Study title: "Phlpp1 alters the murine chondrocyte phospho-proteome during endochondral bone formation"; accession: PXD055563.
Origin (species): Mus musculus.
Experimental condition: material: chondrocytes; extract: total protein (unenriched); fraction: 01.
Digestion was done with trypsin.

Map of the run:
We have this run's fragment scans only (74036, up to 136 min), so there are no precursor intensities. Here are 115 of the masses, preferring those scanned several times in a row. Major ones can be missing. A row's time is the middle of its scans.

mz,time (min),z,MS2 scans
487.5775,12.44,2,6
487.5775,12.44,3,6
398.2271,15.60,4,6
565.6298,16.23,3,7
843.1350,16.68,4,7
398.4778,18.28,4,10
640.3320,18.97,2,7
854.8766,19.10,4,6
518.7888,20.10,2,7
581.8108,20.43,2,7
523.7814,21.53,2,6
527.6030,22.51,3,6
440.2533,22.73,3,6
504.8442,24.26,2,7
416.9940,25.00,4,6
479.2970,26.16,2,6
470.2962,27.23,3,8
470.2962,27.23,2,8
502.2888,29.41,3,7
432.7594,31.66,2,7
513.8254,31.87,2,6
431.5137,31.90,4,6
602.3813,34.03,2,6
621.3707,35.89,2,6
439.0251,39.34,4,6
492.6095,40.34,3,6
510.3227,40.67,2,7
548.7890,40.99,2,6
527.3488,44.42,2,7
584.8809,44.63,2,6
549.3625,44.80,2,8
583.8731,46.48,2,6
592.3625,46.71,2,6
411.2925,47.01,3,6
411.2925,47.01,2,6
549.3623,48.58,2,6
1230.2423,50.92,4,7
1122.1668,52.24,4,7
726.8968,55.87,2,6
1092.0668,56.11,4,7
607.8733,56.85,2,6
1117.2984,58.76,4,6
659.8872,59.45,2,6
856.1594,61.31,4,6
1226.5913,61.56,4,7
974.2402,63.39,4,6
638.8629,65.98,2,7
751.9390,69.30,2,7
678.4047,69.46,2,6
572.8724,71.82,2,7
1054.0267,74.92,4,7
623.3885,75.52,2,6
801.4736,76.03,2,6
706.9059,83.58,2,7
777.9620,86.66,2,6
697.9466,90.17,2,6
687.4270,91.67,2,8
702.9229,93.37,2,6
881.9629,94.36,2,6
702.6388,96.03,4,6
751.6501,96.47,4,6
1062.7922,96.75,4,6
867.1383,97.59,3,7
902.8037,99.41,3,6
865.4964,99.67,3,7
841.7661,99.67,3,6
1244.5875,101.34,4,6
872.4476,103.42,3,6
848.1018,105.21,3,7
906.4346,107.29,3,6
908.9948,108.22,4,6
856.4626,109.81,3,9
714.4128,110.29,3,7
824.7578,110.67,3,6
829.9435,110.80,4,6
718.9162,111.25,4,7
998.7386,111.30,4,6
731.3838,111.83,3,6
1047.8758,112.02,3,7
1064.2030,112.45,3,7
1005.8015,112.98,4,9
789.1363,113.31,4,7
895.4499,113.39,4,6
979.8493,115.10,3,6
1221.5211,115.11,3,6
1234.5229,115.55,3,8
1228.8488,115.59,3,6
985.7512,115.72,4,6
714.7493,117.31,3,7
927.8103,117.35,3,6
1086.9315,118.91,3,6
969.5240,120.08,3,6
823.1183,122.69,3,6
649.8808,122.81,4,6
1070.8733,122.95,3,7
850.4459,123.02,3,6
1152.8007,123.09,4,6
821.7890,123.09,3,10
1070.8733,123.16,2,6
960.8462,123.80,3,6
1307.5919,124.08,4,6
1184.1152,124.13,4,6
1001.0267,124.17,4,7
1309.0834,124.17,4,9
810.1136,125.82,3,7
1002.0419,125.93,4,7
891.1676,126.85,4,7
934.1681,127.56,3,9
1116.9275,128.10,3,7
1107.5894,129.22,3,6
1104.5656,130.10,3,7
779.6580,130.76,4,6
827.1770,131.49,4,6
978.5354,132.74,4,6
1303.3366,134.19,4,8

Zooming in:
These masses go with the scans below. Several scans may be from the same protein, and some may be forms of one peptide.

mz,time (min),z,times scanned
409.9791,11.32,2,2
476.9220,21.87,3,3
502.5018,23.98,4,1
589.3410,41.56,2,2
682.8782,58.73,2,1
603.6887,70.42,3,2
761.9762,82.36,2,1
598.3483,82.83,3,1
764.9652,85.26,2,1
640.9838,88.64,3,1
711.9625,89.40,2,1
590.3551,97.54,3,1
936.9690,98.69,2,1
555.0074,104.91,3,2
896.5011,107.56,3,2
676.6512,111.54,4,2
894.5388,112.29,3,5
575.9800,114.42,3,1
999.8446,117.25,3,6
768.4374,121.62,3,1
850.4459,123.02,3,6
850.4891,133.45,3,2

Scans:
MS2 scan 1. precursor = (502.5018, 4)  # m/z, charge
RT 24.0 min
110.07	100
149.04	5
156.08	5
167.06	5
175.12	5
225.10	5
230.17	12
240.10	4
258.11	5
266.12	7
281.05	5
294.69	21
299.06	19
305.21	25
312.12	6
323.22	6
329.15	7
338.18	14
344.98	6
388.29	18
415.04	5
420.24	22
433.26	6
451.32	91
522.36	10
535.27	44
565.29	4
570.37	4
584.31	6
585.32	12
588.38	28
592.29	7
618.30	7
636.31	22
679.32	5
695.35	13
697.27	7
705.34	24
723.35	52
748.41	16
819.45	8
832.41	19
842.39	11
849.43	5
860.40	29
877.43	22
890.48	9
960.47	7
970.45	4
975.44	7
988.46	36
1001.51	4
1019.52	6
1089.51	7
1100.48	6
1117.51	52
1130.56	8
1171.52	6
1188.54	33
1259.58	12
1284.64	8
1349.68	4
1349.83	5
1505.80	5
Interpreted peaks: 451.32 y1 +K[TMTpro], 588.38 y2 +H, 294.69 y2 2+, 748.41 y3 +C[Carbamidomethyl], 819.45 y4 +A, 890.48 y5 +A, 1019.52 y6 +E, 1284.64 y8 +HQ, 420.24 b1 +[TMTpro]-D, 535.27 b2 +D, 636.31 b3 +T, 723.35 b4 +S, 860.40 b5 +H, 988.46 b6 +Q, 1117.51 b7 +E, 1188.54 b8 +A, 1259.58 b9 +A, 570.37 y2-H2O, 1001.51 y6-H2O, 1130.56 y7-NH3, 565.29 y7-H2O 2+, 618.30 b3-H2O, 705.34 b4-H2O, 842.39 b5-H2O, 970.45 b6-H2O, 1100.48 b7-NH3, 1171.52 b8-NH3, 695.35 a4, 832.41 a5, 960.47 a6, 1089.51 a7, 225.10 internal-SH, 240.10 internal-QE-H2O, 258.11 internal-QE, 266.12 internal-HQ, 329.15 internal-QEA, 110.07 immonium H, 305.21 cleaved tag
Leading candidate: [TMTpro]-DDTSHQEAAC[Carbamidomethyl]HK[TMTpro]
Chance of being right: 0.99

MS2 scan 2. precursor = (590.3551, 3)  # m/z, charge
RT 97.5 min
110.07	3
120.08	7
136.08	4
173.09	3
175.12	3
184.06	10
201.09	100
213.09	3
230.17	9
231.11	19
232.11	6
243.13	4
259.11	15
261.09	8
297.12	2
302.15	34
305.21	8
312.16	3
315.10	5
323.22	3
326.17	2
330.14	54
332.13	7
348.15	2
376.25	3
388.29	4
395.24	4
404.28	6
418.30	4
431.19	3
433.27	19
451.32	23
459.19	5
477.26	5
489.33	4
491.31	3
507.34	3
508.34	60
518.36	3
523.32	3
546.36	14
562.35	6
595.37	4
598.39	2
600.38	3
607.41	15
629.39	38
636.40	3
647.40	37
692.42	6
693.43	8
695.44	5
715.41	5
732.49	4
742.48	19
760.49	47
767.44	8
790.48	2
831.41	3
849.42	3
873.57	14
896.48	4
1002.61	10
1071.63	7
Interpreted peaks: 451.32 y1 +K[TMTpro], 508.34 y2 +G, 607.41 y3 +V, 767.44 y4 +C[Carbamidomethyl], 896.48 y5 +E, 433.27 b1 +[TMTpro]-Q, 546.36 b2 +I, 647.40 b3 +T, 760.49 b4 +L, 873.57 b5 +L, 1002.61 b6 +E, 491.31 y2-NH3, 629.39 b3-H2O, 742.48 b4-H2O, 518.36 a2, 732.49 a4, 243.13 internal-LE, 305.21 cleaved tag
Leading candidate: [TMTpro]-QITLLEC[Carbamidomethyl]VGK[TMTpro]
Chance of being right: 0.99

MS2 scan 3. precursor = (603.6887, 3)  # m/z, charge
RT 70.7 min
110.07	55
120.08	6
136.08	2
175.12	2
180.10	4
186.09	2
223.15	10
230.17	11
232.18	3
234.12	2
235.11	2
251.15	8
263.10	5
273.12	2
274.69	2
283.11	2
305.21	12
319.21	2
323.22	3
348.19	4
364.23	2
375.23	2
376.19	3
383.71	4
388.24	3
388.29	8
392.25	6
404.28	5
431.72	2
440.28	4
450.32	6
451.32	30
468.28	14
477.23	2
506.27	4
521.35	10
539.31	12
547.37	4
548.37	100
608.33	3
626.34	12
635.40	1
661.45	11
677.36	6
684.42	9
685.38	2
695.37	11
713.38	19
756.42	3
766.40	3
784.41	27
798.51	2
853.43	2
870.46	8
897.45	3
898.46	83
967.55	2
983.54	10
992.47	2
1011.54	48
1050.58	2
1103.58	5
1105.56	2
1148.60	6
Interpreted peaks: 451.32 y1 +K[TMTpro], 548.37 y2 +P, 274.69 y2 2+, 661.45 y3 +L, 798.51 y4 +H, 468.28 b1 +[TMTpro]-Y, 539.31 b2 +A, 626.34 b3 +S, 713.38 b4 +S, 784.41 b5 +A, 898.46 b6 +N, 1011.54 b7 +L, 1148.60 b8 +H, 608.33 b3-H2O, 695.37 b4-H2O, 766.40 b5-H2O, 440.28 a1, 685.38 a4, 756.42 a5, 870.46 a6, 983.54 a7, 186.09 internal-AN, 223.15 internal-LH-CO, 251.15 internal-LH, 273.12 internal-SAN, 364.23 internal-LHL, 110.07 immonium H, 136.08 immonium Y, 305.21 cleaved tag
Leading candidate: [TMTpro]-YASSANLHLPK[TMTpro]
Chance of being right: 0.99

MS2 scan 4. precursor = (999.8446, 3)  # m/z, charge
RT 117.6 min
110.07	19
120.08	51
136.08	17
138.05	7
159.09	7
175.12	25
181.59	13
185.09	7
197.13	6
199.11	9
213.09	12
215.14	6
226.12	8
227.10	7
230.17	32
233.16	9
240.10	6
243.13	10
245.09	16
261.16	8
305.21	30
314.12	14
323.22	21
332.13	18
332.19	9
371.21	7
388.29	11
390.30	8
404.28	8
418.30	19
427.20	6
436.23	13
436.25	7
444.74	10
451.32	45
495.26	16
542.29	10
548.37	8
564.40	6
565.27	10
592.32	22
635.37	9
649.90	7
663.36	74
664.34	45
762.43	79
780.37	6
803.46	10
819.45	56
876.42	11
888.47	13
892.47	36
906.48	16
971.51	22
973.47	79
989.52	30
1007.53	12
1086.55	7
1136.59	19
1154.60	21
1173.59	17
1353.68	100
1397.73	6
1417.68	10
Interpreted peaks: 175.12 y1 +R, 436.23 y3 +FN, 565.27 y4 +E, 664.34 y5 +V, 876.42 y7 +PD, 973.47 y8 +P, 1086.55 y9 +L, 1173.59 y10 +S, 1417.68 y12 +PM[Oxidation], 592.32 b3 +[TMTpro]-GTE, 663.36 b4 +A, 762.43 b5 +V, 819.45 b6 +G, 906.48 b7 +S, 1007.53 b8 +T, 1154.60 b9 +F, 1353.68 y12-CH4SO, 888.47 b7-H2O, 989.52 b8-H2O, 1136.59 b9-H2O, 635.37 a4, 185.09 internal-PD-CO, 213.09 internal-PD, 215.14 internal-LE-CO, 233.16 internal-FL-CO, 243.13 internal-LE, 245.09 internal-PM[Oxidation], 261.16 internal-FL, 314.12 internal-PM[Oxidation]S-H2O, 332.13 internal-PM[Oxidation]S, 120.08 immonium F, 305.21 cleaved tag
Leading candidate: [TMTpro]-GTEAVGSTFLEAIPM[Oxidation]SLPPDVEFNR
Chance of being right: 0.75
Other candidates: [TMTpro]-GTEAVGSTFLEAIP[Oxidation]MSLPPDVEFNR, 0.25
Too few site-determining ions to place the modification firmly.

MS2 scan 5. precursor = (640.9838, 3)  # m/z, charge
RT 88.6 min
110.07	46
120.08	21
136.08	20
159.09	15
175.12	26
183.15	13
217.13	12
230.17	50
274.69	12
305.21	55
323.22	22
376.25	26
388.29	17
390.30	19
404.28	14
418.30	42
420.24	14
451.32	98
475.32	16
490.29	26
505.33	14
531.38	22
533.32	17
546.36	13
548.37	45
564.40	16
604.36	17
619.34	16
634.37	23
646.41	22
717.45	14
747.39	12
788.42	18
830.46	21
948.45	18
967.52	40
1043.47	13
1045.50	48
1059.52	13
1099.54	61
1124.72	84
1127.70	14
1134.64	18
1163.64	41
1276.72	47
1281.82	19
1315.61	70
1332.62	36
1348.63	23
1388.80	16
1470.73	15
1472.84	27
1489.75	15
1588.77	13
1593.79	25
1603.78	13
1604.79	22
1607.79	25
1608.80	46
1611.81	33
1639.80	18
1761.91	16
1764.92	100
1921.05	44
Interpreted peaks: 175.12 y1 +R, 788.42 y6, 948.45 y7 +C[Carbamidomethyl], 1045.50 y8 +P, 376.25 b1 +[TMTpro]-A, 490.29 b2 +N, 619.34 b3 +E, 747.39 b4 +Q, 159.09 immonium W, 305.21 cleaved tag
Leading candidate: [TMTpro]-ANEQEPC[Carbamidomethyl]GWWLAR
Chance of being right: 0.90

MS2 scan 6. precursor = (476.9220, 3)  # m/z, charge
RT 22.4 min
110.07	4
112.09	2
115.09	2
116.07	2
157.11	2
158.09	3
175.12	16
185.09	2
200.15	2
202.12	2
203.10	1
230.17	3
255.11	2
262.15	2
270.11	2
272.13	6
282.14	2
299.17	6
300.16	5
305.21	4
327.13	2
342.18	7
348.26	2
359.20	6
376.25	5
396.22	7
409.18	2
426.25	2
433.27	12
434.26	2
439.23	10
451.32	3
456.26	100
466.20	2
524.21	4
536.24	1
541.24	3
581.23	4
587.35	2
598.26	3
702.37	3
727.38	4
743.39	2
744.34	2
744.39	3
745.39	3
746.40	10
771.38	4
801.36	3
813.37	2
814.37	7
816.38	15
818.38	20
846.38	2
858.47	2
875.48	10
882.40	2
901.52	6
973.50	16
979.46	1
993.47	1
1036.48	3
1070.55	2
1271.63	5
Interpreted peaks: 175.12 y1 +R, 262.15 y2 +S, 359.20 y3 +P, 456.26 y4 +P, 727.38 y6 +RD, 376.25 b1 +[TMTpro]-A, 433.27 b2 +G, 587.35 b4 +PG, 702.37 b5 +D, 858.47 b6 +R, 973.50 b7 +D, 1070.55 b8 +P, 157.11 y1-H2O, 158.09 y1-NH3, 342.18 y3-NH3, 439.23 y4-NH3, 882.40 y8-NH3, 979.46 y9-NH3, 1036.48 y10-NH3, 348.26 a1, 185.09 internal-PS, 272.13 internal-DR, 282.14 internal-PPS, 327.13 internal-GPGD, 541.24 internal-PGDRD, 112.09 immonium R-NH3, 305.21 cleaved tag
Leading candidate: [TMTpro]-AGPGDRDPPSR
Chance of being right: 0.99

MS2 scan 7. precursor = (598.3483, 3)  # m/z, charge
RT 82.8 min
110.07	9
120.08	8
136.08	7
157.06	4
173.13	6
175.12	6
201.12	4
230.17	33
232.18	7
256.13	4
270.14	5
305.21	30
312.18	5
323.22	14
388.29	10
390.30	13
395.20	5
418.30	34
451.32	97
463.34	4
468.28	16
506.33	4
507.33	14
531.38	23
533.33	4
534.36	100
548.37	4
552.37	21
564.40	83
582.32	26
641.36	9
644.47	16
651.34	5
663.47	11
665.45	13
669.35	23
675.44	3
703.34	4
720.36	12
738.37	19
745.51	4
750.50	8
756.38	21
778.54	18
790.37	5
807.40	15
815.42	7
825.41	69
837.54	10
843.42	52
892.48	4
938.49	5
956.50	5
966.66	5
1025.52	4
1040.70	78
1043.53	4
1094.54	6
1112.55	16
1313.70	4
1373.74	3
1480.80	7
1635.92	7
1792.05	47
Interpreted peaks: 451.32 y1 +K[TMTpro], 564.40 y2 +L, 663.47 y3 +V, 750.50 y4 +S, 837.54 y5 +S, 468.28 b1 +[TMTpro]-Y, 582.32 b2 +N, 669.35 b3 +S, 756.38 b4 +S, 843.42 b5 +S, 956.50 b6 +I, 1043.53 b7 +S, 651.34 b3-H2O, 738.37 b4-H2O, 825.41 b5-H2O, 938.49 b6-H2O, 1025.52 b7-H2O, 1112.55 b8-H2O, 641.36 a3, 815.42 a5, 173.13 internal-SI-CO, 201.12 internal-SI, 136.08 immonium Y, 305.21 cleaved tag
Leading candidate: [TMTpro]-YNSSSISSVLK[TMTpro]
Chance of being right: 0.99

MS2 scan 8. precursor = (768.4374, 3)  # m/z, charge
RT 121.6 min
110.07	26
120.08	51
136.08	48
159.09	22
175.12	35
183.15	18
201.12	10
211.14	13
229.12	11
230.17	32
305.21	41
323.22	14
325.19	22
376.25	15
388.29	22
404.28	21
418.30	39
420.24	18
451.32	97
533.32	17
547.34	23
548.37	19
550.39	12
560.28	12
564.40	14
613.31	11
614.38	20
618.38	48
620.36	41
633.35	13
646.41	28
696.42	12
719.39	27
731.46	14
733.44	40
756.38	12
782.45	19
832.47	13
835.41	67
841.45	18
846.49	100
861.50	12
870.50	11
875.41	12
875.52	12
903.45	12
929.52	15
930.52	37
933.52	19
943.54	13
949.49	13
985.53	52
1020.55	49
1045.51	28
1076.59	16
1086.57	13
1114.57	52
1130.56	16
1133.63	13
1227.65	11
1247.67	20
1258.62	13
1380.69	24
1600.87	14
Interpreted peaks: 175.12 y1 +R, 719.39 y6, 832.47 y7 +I, 933.52 y8 +T, 1020.55 y9 +S, 1133.63 y10 +L, 1247.67 y11 +N, 418.30 b1 +[TMTpro]-L, 547.34 b2 +E, 618.38 b3 +A, 731.46 b4 +I, 846.49 b5 +D, 943.54 b6 +P, 325.19 internal-PLN, 305.21 cleaved tag
Leading candidate: [TMTpro]-LEAIDPLNLSTIC[Carbamidomethyl]VATIR
Chance of being right: 0.99

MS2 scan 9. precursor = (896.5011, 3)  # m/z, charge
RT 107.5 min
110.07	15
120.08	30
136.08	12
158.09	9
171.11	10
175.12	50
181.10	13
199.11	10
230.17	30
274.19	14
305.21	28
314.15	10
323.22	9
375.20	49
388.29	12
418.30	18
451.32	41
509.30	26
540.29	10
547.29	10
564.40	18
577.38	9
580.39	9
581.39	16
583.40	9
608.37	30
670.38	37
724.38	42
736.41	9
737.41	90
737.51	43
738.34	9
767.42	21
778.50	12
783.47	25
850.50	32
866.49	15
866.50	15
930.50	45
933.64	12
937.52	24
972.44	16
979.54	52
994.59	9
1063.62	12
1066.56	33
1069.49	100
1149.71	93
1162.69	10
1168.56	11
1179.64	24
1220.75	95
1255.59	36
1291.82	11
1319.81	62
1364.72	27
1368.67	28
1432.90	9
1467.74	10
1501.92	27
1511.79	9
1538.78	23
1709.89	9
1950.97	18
Interpreted peaks: 451.32 y1 +K[TMTpro], 564.40 y2 +I, 778.50 y4 +DV, 418.30 b1 +[TMTpro]-L, 670.38 b3 +HD, 783.47 b4 +L, 930.50 b5 +M[Oxidation], 547.29 b6 2+ +Y, 608.37 y8-NH3 2+, 866.50 b5-CH4SO, 110.07 immonium H, 120.08 immonium F, 136.08 immonium Y, 305.21 cleaved tag
Leading candidate: [TMTpro]-LHDLM[Oxidation]YFNTLNNIDVIK[TMTpro]
Chance of being right: 0.90

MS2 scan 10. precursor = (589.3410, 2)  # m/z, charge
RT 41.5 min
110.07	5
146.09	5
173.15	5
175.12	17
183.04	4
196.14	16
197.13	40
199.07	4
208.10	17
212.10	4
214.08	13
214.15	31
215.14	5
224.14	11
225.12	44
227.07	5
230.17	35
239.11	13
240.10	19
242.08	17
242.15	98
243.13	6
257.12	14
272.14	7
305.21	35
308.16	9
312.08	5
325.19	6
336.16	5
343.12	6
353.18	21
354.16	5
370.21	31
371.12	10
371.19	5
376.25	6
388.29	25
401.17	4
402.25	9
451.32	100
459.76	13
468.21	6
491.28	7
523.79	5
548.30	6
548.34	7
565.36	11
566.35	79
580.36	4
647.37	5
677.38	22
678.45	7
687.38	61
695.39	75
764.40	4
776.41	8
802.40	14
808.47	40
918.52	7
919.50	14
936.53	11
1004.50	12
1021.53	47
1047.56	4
Interpreted peaks: 451.32 y1 +K[TMTpro], 566.35 y2 +D, 695.39 y3 +E, 808.47 y4 +L, 936.53 y5 +Q, 242.15 b2 +LQ, 370.21 b3 +Q, 548.34 y2-H2O, 677.38 y3-H2O, 918.52 y5-H2O, 919.50 y5-NH3, 459.76 y5-H2O 2+, 1047.56 y6-NH3, 523.79 y6-H2O 2+, 224.14 b2-H2O, 225.12 b2-NH3, 353.18 b3-NH3, 214.15 a2, 215.14 internal-LE-CO, 243.13 internal-LE, 257.12 internal-QQ, 371.19 internal-QLE, 305.21 cleaved tag
Leading candidate: LQQLEDK[TMTpro]
Chance of being right: 0.99

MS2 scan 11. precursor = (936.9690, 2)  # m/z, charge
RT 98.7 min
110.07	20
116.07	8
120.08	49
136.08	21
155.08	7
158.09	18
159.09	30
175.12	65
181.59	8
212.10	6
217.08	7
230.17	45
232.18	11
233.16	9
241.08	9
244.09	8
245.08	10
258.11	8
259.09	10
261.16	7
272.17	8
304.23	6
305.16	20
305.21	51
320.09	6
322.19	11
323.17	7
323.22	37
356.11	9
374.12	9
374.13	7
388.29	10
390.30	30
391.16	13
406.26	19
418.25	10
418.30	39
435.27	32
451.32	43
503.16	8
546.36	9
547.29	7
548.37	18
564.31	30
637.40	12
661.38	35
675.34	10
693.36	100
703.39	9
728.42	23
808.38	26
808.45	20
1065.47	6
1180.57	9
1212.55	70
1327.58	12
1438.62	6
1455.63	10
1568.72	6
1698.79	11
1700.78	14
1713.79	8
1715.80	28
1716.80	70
Interpreted peaks: 175.12 y1 +R, 322.19 y2 +F, 435.27 y3 +L, 564.31 y4 +E, 693.36 y5 +E, 808.38 y6 +D, 1065.47 y8 +QE, 1212.55 y9 +F, 1327.58 y10 +D, 1455.63 y11 +Q, 418.30 b1 +[TMTpro]-I, 546.36 b2 +Q, 661.38 b3 +D, 808.45 b4 +F, 1180.57 b7 +QED, 158.09 y1-NH3, 305.16 y2-NH3, 418.25 y3-NH3, 547.29 y4-NH3, 675.34 y5-H2O, 1438.62 y11-NH3, 390.30 a1, 217.08 internal-ED-CO, 241.08 internal-EE-H2O, 244.09 internal-QD, 245.08 internal-ED, 258.11 internal-QE, 259.09 internal-EE, 356.11 internal-EDE-H2O, 374.12 internal-EDE, 391.16 internal-QDF, 503.16 internal-EDEE, 120.08 immonium F, 305.21 cleaved tag
Leading candidate: [TMTpro]-IQDFQEDEELFR
Chance of being right: 0.99

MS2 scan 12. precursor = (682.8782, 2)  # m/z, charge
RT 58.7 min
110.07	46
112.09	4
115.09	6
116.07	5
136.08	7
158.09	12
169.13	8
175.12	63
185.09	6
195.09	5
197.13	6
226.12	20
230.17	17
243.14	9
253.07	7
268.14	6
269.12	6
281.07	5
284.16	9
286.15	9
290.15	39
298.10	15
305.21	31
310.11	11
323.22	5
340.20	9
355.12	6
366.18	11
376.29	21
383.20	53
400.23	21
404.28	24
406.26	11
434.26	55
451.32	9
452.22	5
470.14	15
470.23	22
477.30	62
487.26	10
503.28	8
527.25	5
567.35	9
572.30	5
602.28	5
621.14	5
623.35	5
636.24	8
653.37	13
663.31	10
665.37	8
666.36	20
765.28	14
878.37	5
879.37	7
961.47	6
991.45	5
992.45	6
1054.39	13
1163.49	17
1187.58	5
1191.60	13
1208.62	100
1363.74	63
Interpreted peaks: 175.12 y1 +R, 400.23 y3 +PQ, 487.26 y4 +S, 961.47 y8, 404.28 b1 +[TMTpro]-V, 567.35 b2 +Y, 158.09 y1-NH3, 286.15 y2-NH3, 383.20 y3-NH3, 470.23 y4-NH3, 665.37 y6-H2O, 666.36 y6-NH3, 376.29 a1, 284.16 internal-PVS, 112.09 immonium R-NH3, 136.08 immonium Y, 305.21 cleaved tag
Leading candidate: [TMTpro]-VYDPVSPQR
Chance of being right: 0.99

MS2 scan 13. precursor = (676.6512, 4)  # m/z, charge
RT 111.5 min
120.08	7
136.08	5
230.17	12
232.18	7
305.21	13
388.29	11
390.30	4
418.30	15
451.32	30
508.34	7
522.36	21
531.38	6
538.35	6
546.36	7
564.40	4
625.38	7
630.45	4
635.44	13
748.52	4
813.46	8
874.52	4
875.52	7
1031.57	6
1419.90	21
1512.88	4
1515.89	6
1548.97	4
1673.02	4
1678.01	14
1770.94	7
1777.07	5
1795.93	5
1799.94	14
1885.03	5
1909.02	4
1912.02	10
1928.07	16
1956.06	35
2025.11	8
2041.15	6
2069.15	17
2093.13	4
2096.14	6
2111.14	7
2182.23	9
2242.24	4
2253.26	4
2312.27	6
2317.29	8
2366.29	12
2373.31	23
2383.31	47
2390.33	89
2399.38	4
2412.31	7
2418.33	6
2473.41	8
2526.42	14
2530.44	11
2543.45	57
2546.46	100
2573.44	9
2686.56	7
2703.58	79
Interpreted peaks: 451.32 y1 +K[TMTpro], 522.36 y2 +A, 635.44 y3 +L, 748.52 y4 +L, 1673.02 y9, 418.30 b1 +[TMTpro]-L, 546.36 b2 +Q, 1031.57 b6, 1956.06 b11, 2069.15 b12 +L, 2182.23 b13 +L, 2253.26 b14 +A, 390.30 a1, 1928.07 a11, 2041.15 a12, 2703.58 precursor, 305.21 cleaved tag
Leading candidate: [TMTpro]-LQQLEDK[TMTpro]LNNELLAK[TMTpro], carrying a sodium ion in place of a proton (+21.982 Da) at an undetermined site
Chance of being right: 0.90

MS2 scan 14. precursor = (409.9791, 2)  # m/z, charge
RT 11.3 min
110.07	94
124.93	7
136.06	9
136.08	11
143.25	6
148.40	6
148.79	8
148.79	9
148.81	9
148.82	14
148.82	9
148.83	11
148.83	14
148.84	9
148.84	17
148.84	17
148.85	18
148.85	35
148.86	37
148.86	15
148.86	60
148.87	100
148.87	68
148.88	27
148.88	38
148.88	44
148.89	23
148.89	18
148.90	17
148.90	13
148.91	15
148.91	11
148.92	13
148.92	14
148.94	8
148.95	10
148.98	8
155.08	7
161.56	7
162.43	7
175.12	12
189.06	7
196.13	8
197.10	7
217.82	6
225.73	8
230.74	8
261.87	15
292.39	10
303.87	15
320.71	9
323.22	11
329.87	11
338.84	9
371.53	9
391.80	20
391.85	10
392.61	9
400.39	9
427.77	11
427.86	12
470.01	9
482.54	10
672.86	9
Interpreted peaks: none
Leading candidate: none found

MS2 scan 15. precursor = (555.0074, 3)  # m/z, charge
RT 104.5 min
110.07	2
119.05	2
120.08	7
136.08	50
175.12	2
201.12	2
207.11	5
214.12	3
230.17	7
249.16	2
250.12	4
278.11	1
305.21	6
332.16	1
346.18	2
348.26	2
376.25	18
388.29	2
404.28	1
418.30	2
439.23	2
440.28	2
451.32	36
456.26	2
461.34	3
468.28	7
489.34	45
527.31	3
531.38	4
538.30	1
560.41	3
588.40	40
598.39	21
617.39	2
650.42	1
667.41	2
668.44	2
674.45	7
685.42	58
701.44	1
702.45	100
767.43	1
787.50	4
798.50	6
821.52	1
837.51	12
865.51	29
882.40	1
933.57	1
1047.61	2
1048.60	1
Interpreted peaks: 451.32 y1 +K[TMTpro], 598.39 y2 +F, 685.42 y3 +S, 798.50 y4 +I, 376.25 b1 +[TMTpro]-A, 489.34 b2 +L, 588.40 b3 +V, 702.45 b4 +N, 865.51 b5 +Y, 667.41 y3-H2O, 1047.61 b7-H2O, 1048.60 b7-NH3, 348.26 a1, 461.34 a2, 560.41 a3, 674.45 a4, 837.51 a5, 201.12 internal-IS, 214.12 internal-VN, 250.12 internal-NY-CO, 278.11 internal-NY, 120.08 immonium F, 136.08 immonium Y, 305.21 cleaved tag
Leading candidate: [TMTpro]-ALVNYISFK[TMTpro]
Chance of being right: 0.99

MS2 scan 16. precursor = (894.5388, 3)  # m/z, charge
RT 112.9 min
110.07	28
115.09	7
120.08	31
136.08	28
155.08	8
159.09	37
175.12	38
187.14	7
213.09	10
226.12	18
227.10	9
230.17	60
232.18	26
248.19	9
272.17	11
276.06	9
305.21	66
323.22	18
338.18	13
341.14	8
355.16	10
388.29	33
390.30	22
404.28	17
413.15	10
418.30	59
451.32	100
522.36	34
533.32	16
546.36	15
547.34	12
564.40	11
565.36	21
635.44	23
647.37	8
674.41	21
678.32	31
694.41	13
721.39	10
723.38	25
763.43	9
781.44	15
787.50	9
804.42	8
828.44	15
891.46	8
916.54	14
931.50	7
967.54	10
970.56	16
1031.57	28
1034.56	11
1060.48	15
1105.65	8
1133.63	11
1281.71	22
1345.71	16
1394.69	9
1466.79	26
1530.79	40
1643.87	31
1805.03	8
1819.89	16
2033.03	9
Compared with scan 13, the neutral mass is about 21.98 Da lighter. Recurring here: that scan's b1, b2, b6, y1, y2 and y3.
Interpreted peaks: 451.32 y1 +K[TMTpro], 522.36 y2 +A, 635.44 y3 +L, 1105.65 y7, 418.30 b1 +[TMTpro]-L, 546.36 b2 +Q, 674.41 b3 +Q, 787.50 b4 +L, 916.54 b5 +E, 1031.57 b6 +D, 1805.03 b10, 967.54 b11 2+ +E, 390.30 a1, 305.21 cleaved tag
Leading candidate: [TMTpro]-LQQLEDK[TMTpro]LNNELLAK[TMTpro]
Chance of being right: 0.99

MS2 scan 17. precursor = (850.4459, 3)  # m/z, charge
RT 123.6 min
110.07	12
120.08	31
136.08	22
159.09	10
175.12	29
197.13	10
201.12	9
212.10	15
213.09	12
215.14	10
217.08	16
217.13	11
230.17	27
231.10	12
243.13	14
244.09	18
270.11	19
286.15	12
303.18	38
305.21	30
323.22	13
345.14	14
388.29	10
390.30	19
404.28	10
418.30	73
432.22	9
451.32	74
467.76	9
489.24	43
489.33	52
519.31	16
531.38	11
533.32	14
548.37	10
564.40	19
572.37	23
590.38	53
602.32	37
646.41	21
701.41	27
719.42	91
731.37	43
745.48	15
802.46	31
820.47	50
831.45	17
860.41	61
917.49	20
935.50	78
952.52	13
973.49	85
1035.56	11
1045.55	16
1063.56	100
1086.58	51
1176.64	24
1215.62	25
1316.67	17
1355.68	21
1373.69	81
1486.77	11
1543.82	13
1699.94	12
Interpreted peaks: 175.12 y1 +R, 303.18 y2 +Q, 432.22 y3 +E, 489.24 y4 +G, 602.32 y5 +L, 731.37 y6 +E, 860.41 y7 +E, 973.49 y8 +I, 1086.58 y9 +I, 1215.62 y10 +E, 1316.67 y11 +T, 1373.69 y12 +G, 1486.77 y13 +I, 418.30 b1 +[TMTpro]-I, 489.33 b2 +A, 590.38 b3 +T, 719.42 b4 +E, 820.47 b5 +T, 935.50 b6 +D, 1063.56 b7 +Q, 1176.64 b8 +I, 286.15 y2-NH3, 1355.68 y12-H2O, 572.37 b3-H2O, 701.41 b4-H2O, 802.46 b5-H2O, 917.49 b6-H2O, 1045.55 b7-H2O, 390.30 a1, 1035.56 a7, 213.09 internal-TE-H2O, 215.14 internal-EI-CO, 217.08 internal-TD, 231.10 internal-TE, 243.13 internal-EI, 244.09 internal-DQ, 345.14 internal-TDQ, 305.21 cleaved tag
Leading candidate: [TMTpro]-IATETDQIGTEIIEELGEQR
Chance of being right: 0.99

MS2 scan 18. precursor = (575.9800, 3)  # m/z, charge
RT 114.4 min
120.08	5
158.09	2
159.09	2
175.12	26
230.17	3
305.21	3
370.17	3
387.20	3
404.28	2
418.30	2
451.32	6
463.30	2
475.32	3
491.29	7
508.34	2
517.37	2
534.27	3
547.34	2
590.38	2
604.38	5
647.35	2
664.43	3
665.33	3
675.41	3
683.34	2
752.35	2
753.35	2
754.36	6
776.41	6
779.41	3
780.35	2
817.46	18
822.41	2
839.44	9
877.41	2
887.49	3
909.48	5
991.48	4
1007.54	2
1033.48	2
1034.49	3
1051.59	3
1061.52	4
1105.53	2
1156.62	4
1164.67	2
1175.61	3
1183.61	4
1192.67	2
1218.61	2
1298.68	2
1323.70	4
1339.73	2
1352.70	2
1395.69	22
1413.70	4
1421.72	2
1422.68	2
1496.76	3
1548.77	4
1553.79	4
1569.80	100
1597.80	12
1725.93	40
Interpreted peaks: 175.12 y1 +R, 387.20 y3 +PD, 534.27 y4 +F, 647.35 y5 +I, 817.46 y7 +GL, 491.29 b1 +[TMTpro]-W, 604.38 b2 +L, 675.41 b3 +A, 909.48 b5 +PD[Cation:Na], 1192.67 b8 +GLI, 1339.73 b9 +F, 158.09 y1-NH3, 370.17 y3-NH3, 1034.49 y9-NH3, 1105.53 y10-NH3, 1218.61 y11-NH3, 463.30 a1, 1164.67 a8, 1725.93 precursor, 665.33 internal-PD[Cation:Na]GLIF, 120.08 immonium F, 159.09 immonium W, 305.21 cleaved tag
Leading candidate: [TMTpro]-WLAPDGLIFPDR + a sodium ion in place of a proton (+21.982 Da) (site open)
Chance of being right: 0.90

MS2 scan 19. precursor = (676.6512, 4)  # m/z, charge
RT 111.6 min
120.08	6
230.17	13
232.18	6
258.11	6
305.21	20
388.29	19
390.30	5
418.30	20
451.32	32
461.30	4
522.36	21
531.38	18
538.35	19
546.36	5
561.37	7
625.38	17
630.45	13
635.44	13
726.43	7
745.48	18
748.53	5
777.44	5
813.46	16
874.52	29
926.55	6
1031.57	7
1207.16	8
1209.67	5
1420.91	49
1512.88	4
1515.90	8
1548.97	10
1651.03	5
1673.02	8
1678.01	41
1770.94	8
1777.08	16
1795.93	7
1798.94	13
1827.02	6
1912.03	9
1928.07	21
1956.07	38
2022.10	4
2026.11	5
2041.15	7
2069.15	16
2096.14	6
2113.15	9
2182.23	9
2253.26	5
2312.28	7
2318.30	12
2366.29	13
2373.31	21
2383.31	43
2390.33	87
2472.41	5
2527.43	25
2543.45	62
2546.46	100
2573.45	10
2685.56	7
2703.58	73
The same precursor as scan 13 and at about the same time. Shared peaks include scan 13's b12, b13, b14, y1, y2, y3, y4 and y9.
Interpreted peaks: 451.32 y1 +K[TMTpro], 522.36 y2 +A, 635.44 y3 +L, 748.53 y4 +L, 1673.02 y9, 418.30 b1 +[TMTpro]-L, 546.36 b2 +Q, 1031.57 b6, 1956.07 b11, 2069.15 b12 +L, 2182.23 b13 +L, 2253.26 b14 +A, 390.30 a1, 1928.07 a11, 2041.15 a12, 2703.58 precursor, 305.21 cleaved tag
Leading candidate: [TMTpro]-LQQLEDK[TMTpro]LNNELLAK[TMTpro] with a sodium ion in place of a proton (+21.982 Da) (unlocalised)
Chance of being right: 0.90

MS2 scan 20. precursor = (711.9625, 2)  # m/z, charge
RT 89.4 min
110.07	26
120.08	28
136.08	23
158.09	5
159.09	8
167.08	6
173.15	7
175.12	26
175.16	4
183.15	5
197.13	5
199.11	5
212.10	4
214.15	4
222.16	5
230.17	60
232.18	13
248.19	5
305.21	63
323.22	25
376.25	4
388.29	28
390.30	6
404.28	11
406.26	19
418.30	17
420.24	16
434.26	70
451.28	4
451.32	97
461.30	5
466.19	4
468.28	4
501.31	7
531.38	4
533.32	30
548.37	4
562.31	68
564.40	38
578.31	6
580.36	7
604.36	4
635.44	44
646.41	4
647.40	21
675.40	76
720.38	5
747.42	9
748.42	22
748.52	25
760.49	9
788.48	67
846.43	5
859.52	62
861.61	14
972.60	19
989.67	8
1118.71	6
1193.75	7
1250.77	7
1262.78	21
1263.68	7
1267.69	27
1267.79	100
Interpreted peaks: 451.32 y1 +K[TMTpro], 564.40 y2 +L, 635.44 y3 +A, 748.52 y4 +L, 861.61 y5 +L, 989.67 y6 +Q, 434.26 b1 +[TMTpro]-E, 562.31 b2 +Q, 675.40 b3 +L, 788.48 b4 +L, 859.52 b5 +A, 972.60 b6 +L, 406.26 a1, 647.40 a3, 760.49 a4, 305.21 cleaved tag
Leading candidate: [TMTpro]-EQLLALK[TMTpro]
Chance of being right: 0.85
Other candidates: [TMTpro]-EQIIALK[TMTpro], 0.15
Leucine and isoleucine cannot be told apart here.

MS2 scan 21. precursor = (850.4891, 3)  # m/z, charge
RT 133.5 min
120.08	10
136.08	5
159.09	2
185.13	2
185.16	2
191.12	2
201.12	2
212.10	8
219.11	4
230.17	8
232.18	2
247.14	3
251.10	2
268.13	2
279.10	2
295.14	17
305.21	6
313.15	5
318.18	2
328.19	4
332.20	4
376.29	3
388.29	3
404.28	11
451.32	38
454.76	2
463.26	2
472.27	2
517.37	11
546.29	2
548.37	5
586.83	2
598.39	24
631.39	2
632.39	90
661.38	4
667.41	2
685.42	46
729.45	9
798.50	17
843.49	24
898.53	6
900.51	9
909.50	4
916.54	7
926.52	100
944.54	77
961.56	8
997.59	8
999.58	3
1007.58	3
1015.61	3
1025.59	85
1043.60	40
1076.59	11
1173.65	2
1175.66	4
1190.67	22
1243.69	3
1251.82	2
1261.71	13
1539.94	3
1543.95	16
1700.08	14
Compared with scan 15, the neutral mass is about 886.45 Da heavier. Shared peaks include that scan's y1, y2, y3 and y4.
Interpreted peaks: 451.32 y1 +K[TMTpro], 598.39 y2 +F, 685.42 y3 +S, 798.50 y4 +I, 961.56 y5 +Y, 1076.59 y6 +N[Deamidated], 1175.66 y7 +V, 404.28 b1 +[TMTpro]-V, 517.37 b2 +L, 632.39 b3 +D, 729.45 b4 +P, 843.49 b5 +N, 944.54 b6 +T, 1043.60 b7 +V, 1190.67 b8 +F, 1261.71 b9 +A, 667.41 y3-H2O, 926.52 b6-H2O, 1025.59 b7-H2O, 1173.65 b8-NH3, 1243.69 b9-H2O, 376.29 a1, 916.54 a6, 1015.61 a7, 185.13 internal-AL, 191.12 internal-FA-CO, 201.12 internal-TV, 212.10 internal-PN, 219.11 internal-FA, 247.14 internal-VF, 251.10 internal-N[Deamidated]Y-CO, 279.10 internal-N[Deamidated]Y, 295.14 internal-PNT-H2O, 313.15 internal-PNT, 318.18 internal-VFA, 328.19 internal-LVN[Deamidated], 332.20 internal-FAL, 120.08 immonium F, 136.08 immonium Y, 305.21 cleaved tag
Leading candidate: [TMTpro]-VLDPNTVFALVN[Deamidated]YISFK[TMTpro]
Chance of being right: 0.99

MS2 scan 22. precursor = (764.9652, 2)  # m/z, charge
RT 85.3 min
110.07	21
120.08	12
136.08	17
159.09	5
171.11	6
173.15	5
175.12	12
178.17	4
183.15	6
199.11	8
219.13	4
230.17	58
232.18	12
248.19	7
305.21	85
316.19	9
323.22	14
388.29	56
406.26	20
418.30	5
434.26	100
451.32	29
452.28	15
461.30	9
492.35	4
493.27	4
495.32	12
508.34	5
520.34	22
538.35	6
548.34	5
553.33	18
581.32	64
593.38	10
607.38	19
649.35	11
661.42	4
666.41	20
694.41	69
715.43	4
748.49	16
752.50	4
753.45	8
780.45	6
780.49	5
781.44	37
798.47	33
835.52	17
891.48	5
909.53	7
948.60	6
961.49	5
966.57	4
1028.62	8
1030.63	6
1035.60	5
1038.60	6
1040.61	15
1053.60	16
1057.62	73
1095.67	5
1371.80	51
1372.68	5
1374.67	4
Interpreted peaks: 219.13 y2 +TV, 316.19 y3 +P, 748.49 y4 +K[TMTpro], 835.52 y5 +S, 948.60 y6 +L, 1095.67 y7 +F, 548.34 y7 2+, 434.26 b1 +[TMTpro]-E, 581.32 b2 +F, 694.41 b3 +L, 781.44 b4 +S, 607.38 b5 2+ +K[TMTpro], 406.26 a1, 553.33 a2, 666.41 a3, 753.45 a4, 780.49 internal-FLSK[TMTpro], 120.08 immonium F, 305.21 cleaved tag
Leading candidate: [TMTpro]-EFLSK[TMTpro]PTV
Chance of being right: 0.99

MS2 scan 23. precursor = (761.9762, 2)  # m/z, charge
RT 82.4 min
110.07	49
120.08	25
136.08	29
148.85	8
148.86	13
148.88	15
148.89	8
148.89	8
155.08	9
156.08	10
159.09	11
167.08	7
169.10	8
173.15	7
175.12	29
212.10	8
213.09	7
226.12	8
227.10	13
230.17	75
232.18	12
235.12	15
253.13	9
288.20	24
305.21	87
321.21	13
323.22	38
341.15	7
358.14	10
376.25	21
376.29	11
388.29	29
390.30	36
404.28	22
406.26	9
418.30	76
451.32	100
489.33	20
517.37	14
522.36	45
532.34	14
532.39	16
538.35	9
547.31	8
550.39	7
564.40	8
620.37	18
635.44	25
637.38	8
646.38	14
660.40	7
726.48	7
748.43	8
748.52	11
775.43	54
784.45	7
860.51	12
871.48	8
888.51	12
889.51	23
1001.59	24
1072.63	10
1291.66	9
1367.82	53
Compared with scan 16, the neutral mass is about 1158.66 Da lighter. Recurring here: that scan's b1, y1, y2 and y3. Shifted by that mass: scan 16's b10 to 646.38 (b3 here).
Interpreted peaks: 451.32 y1 +K[TMTpro], 522.36 y2 +A, 635.44 y3 +L, 748.52 y4 +L, 418.30 b1 +[TMTpro]-L, 532.34 b2 +N, 646.38 b3 +N, 775.43 b4 +E, 888.51 b5 +L, 1001.59 b6 +L, 1072.63 b7 +A, 871.48 b5-NH3, 390.30 a1, 860.51 a5, 358.14 internal-NNE, 305.21 cleaved tag
Leading candidate: [TMTpro]-LNNELLAK[TMTpro]
Chance of being right: 0.99

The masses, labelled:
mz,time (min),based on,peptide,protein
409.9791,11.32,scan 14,unknown,-
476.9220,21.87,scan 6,[TMTpro]-AGPGDRDPPSR,Fxr2
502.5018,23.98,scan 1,[TMTpro]-DDTSHQEAAC[Carbamidomethyl]HK[TMTpro],"SERPINA1 of Bos taurus, a contaminant"
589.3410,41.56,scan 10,LQQLEDK[TMTpro],"SERPINA1 of Bos taurus, a contaminant"
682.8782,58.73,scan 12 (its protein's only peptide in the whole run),[TMTpro]-VYDPVSPQR,Wdr74 (rests on one peptide)
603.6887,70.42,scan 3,[TMTpro]-YASSANLHLPK[TMTpro],"SERPINA1 of Bos taurus, a contaminant"
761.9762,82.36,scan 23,[TMTpro]-LNNELLAK[TMTpro],"SERPINA1 of Bos taurus, a contaminant"
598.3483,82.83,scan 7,[TMTpro]-YNSSSISSVLK[TMTpro],Fxr2
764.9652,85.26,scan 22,[TMTpro]-EFLSK[TMTpro]PTV,Pla2g4a
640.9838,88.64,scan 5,[TMTpro]-ANEQEPC[Carbamidomethyl]GWWLAR,Fxr2
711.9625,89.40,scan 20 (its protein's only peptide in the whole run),[TMTpro]-EQLLALK[TMTpro],Ccdc134 (or a close relative) (rests on one peptide)
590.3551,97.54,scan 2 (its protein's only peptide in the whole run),[TMTpro]-QITLLEC[Carbamidomethyl]VGK[TMTpro],Acvr1 (rests on one peptide)
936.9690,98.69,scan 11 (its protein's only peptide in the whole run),[TMTpro]-IQDFQEDEELFR,Phyh (rests on one peptide)
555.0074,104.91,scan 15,[TMTpro]-ALVNYISFK[TMTpro],"SERPINA1 of Bos taurus, a contaminant"
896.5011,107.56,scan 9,[TMTpro]-LHDLM[Oxidation]YFNTLNNIDVIK[TMTpro],Pla2g4a
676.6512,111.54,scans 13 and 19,[TMTpro]-LQQLEDK[TMTpro]LNNELLAK[TMTpro] with a sodium ion in place of a proton (+21.982 Da); the site is not settled,"SERPINA1 of Bos taurus, a contaminant"
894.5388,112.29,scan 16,[TMTpro]-LQQLEDK[TMTpro]LNNELLAK[TMTpro],"SERPINA1 of Bos taurus, a contaminant"
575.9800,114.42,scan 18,[TMTpro]-WLAPDGLIFPDR with a sodium ion in place of a proton (+21.982 Da); the site is not settled,Prmt1
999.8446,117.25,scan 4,[TMTpro]-GTEAVGSTFLEAIPM[Oxidation]SLPPDVEFNR (site uncertain),"SERPINA1 of Bos taurus, a contaminant"
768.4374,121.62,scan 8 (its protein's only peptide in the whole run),[TMTpro]-LEAIDPLNLSTIC[Carbamidomethyl]VATIR,Mbtd1 (rests on one peptide)
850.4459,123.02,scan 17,[TMTpro]-IATETDQIGTEIIEELGEQR,Vti1b
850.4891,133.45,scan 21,[TMTpro]-VLDPNTVFALVN[Deamidated]YISFK[TMTpro],"SERPINA1 of Bos taurus, a contaminant"

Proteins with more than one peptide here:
- Scans 1, 3, 4, 10, 13, 15, 16, 19, 21 and 23: 8 peptides of Alpha-1-antiproteinase (SERPINA1, P34955, Bos taurus), a common contaminant. These scans cover residues 36-47, 197-213, 282-296, 302-312 and 366-390 of its 416 residues.
- Scans 5, 6 and 7: 3 peptides of FMR1 autosomal homolog 2 (Fxr2, A0A991EKZ2). These scans cover residues 156-168, 543-553 and 579-589 of its 749 residues.
- Scans 9 and 22: 2 peptides of Cytosolic phospholipase A2 (Pla2g4a, P47713). These scans cover residues 692-708 and 741-748 of its 748 residues.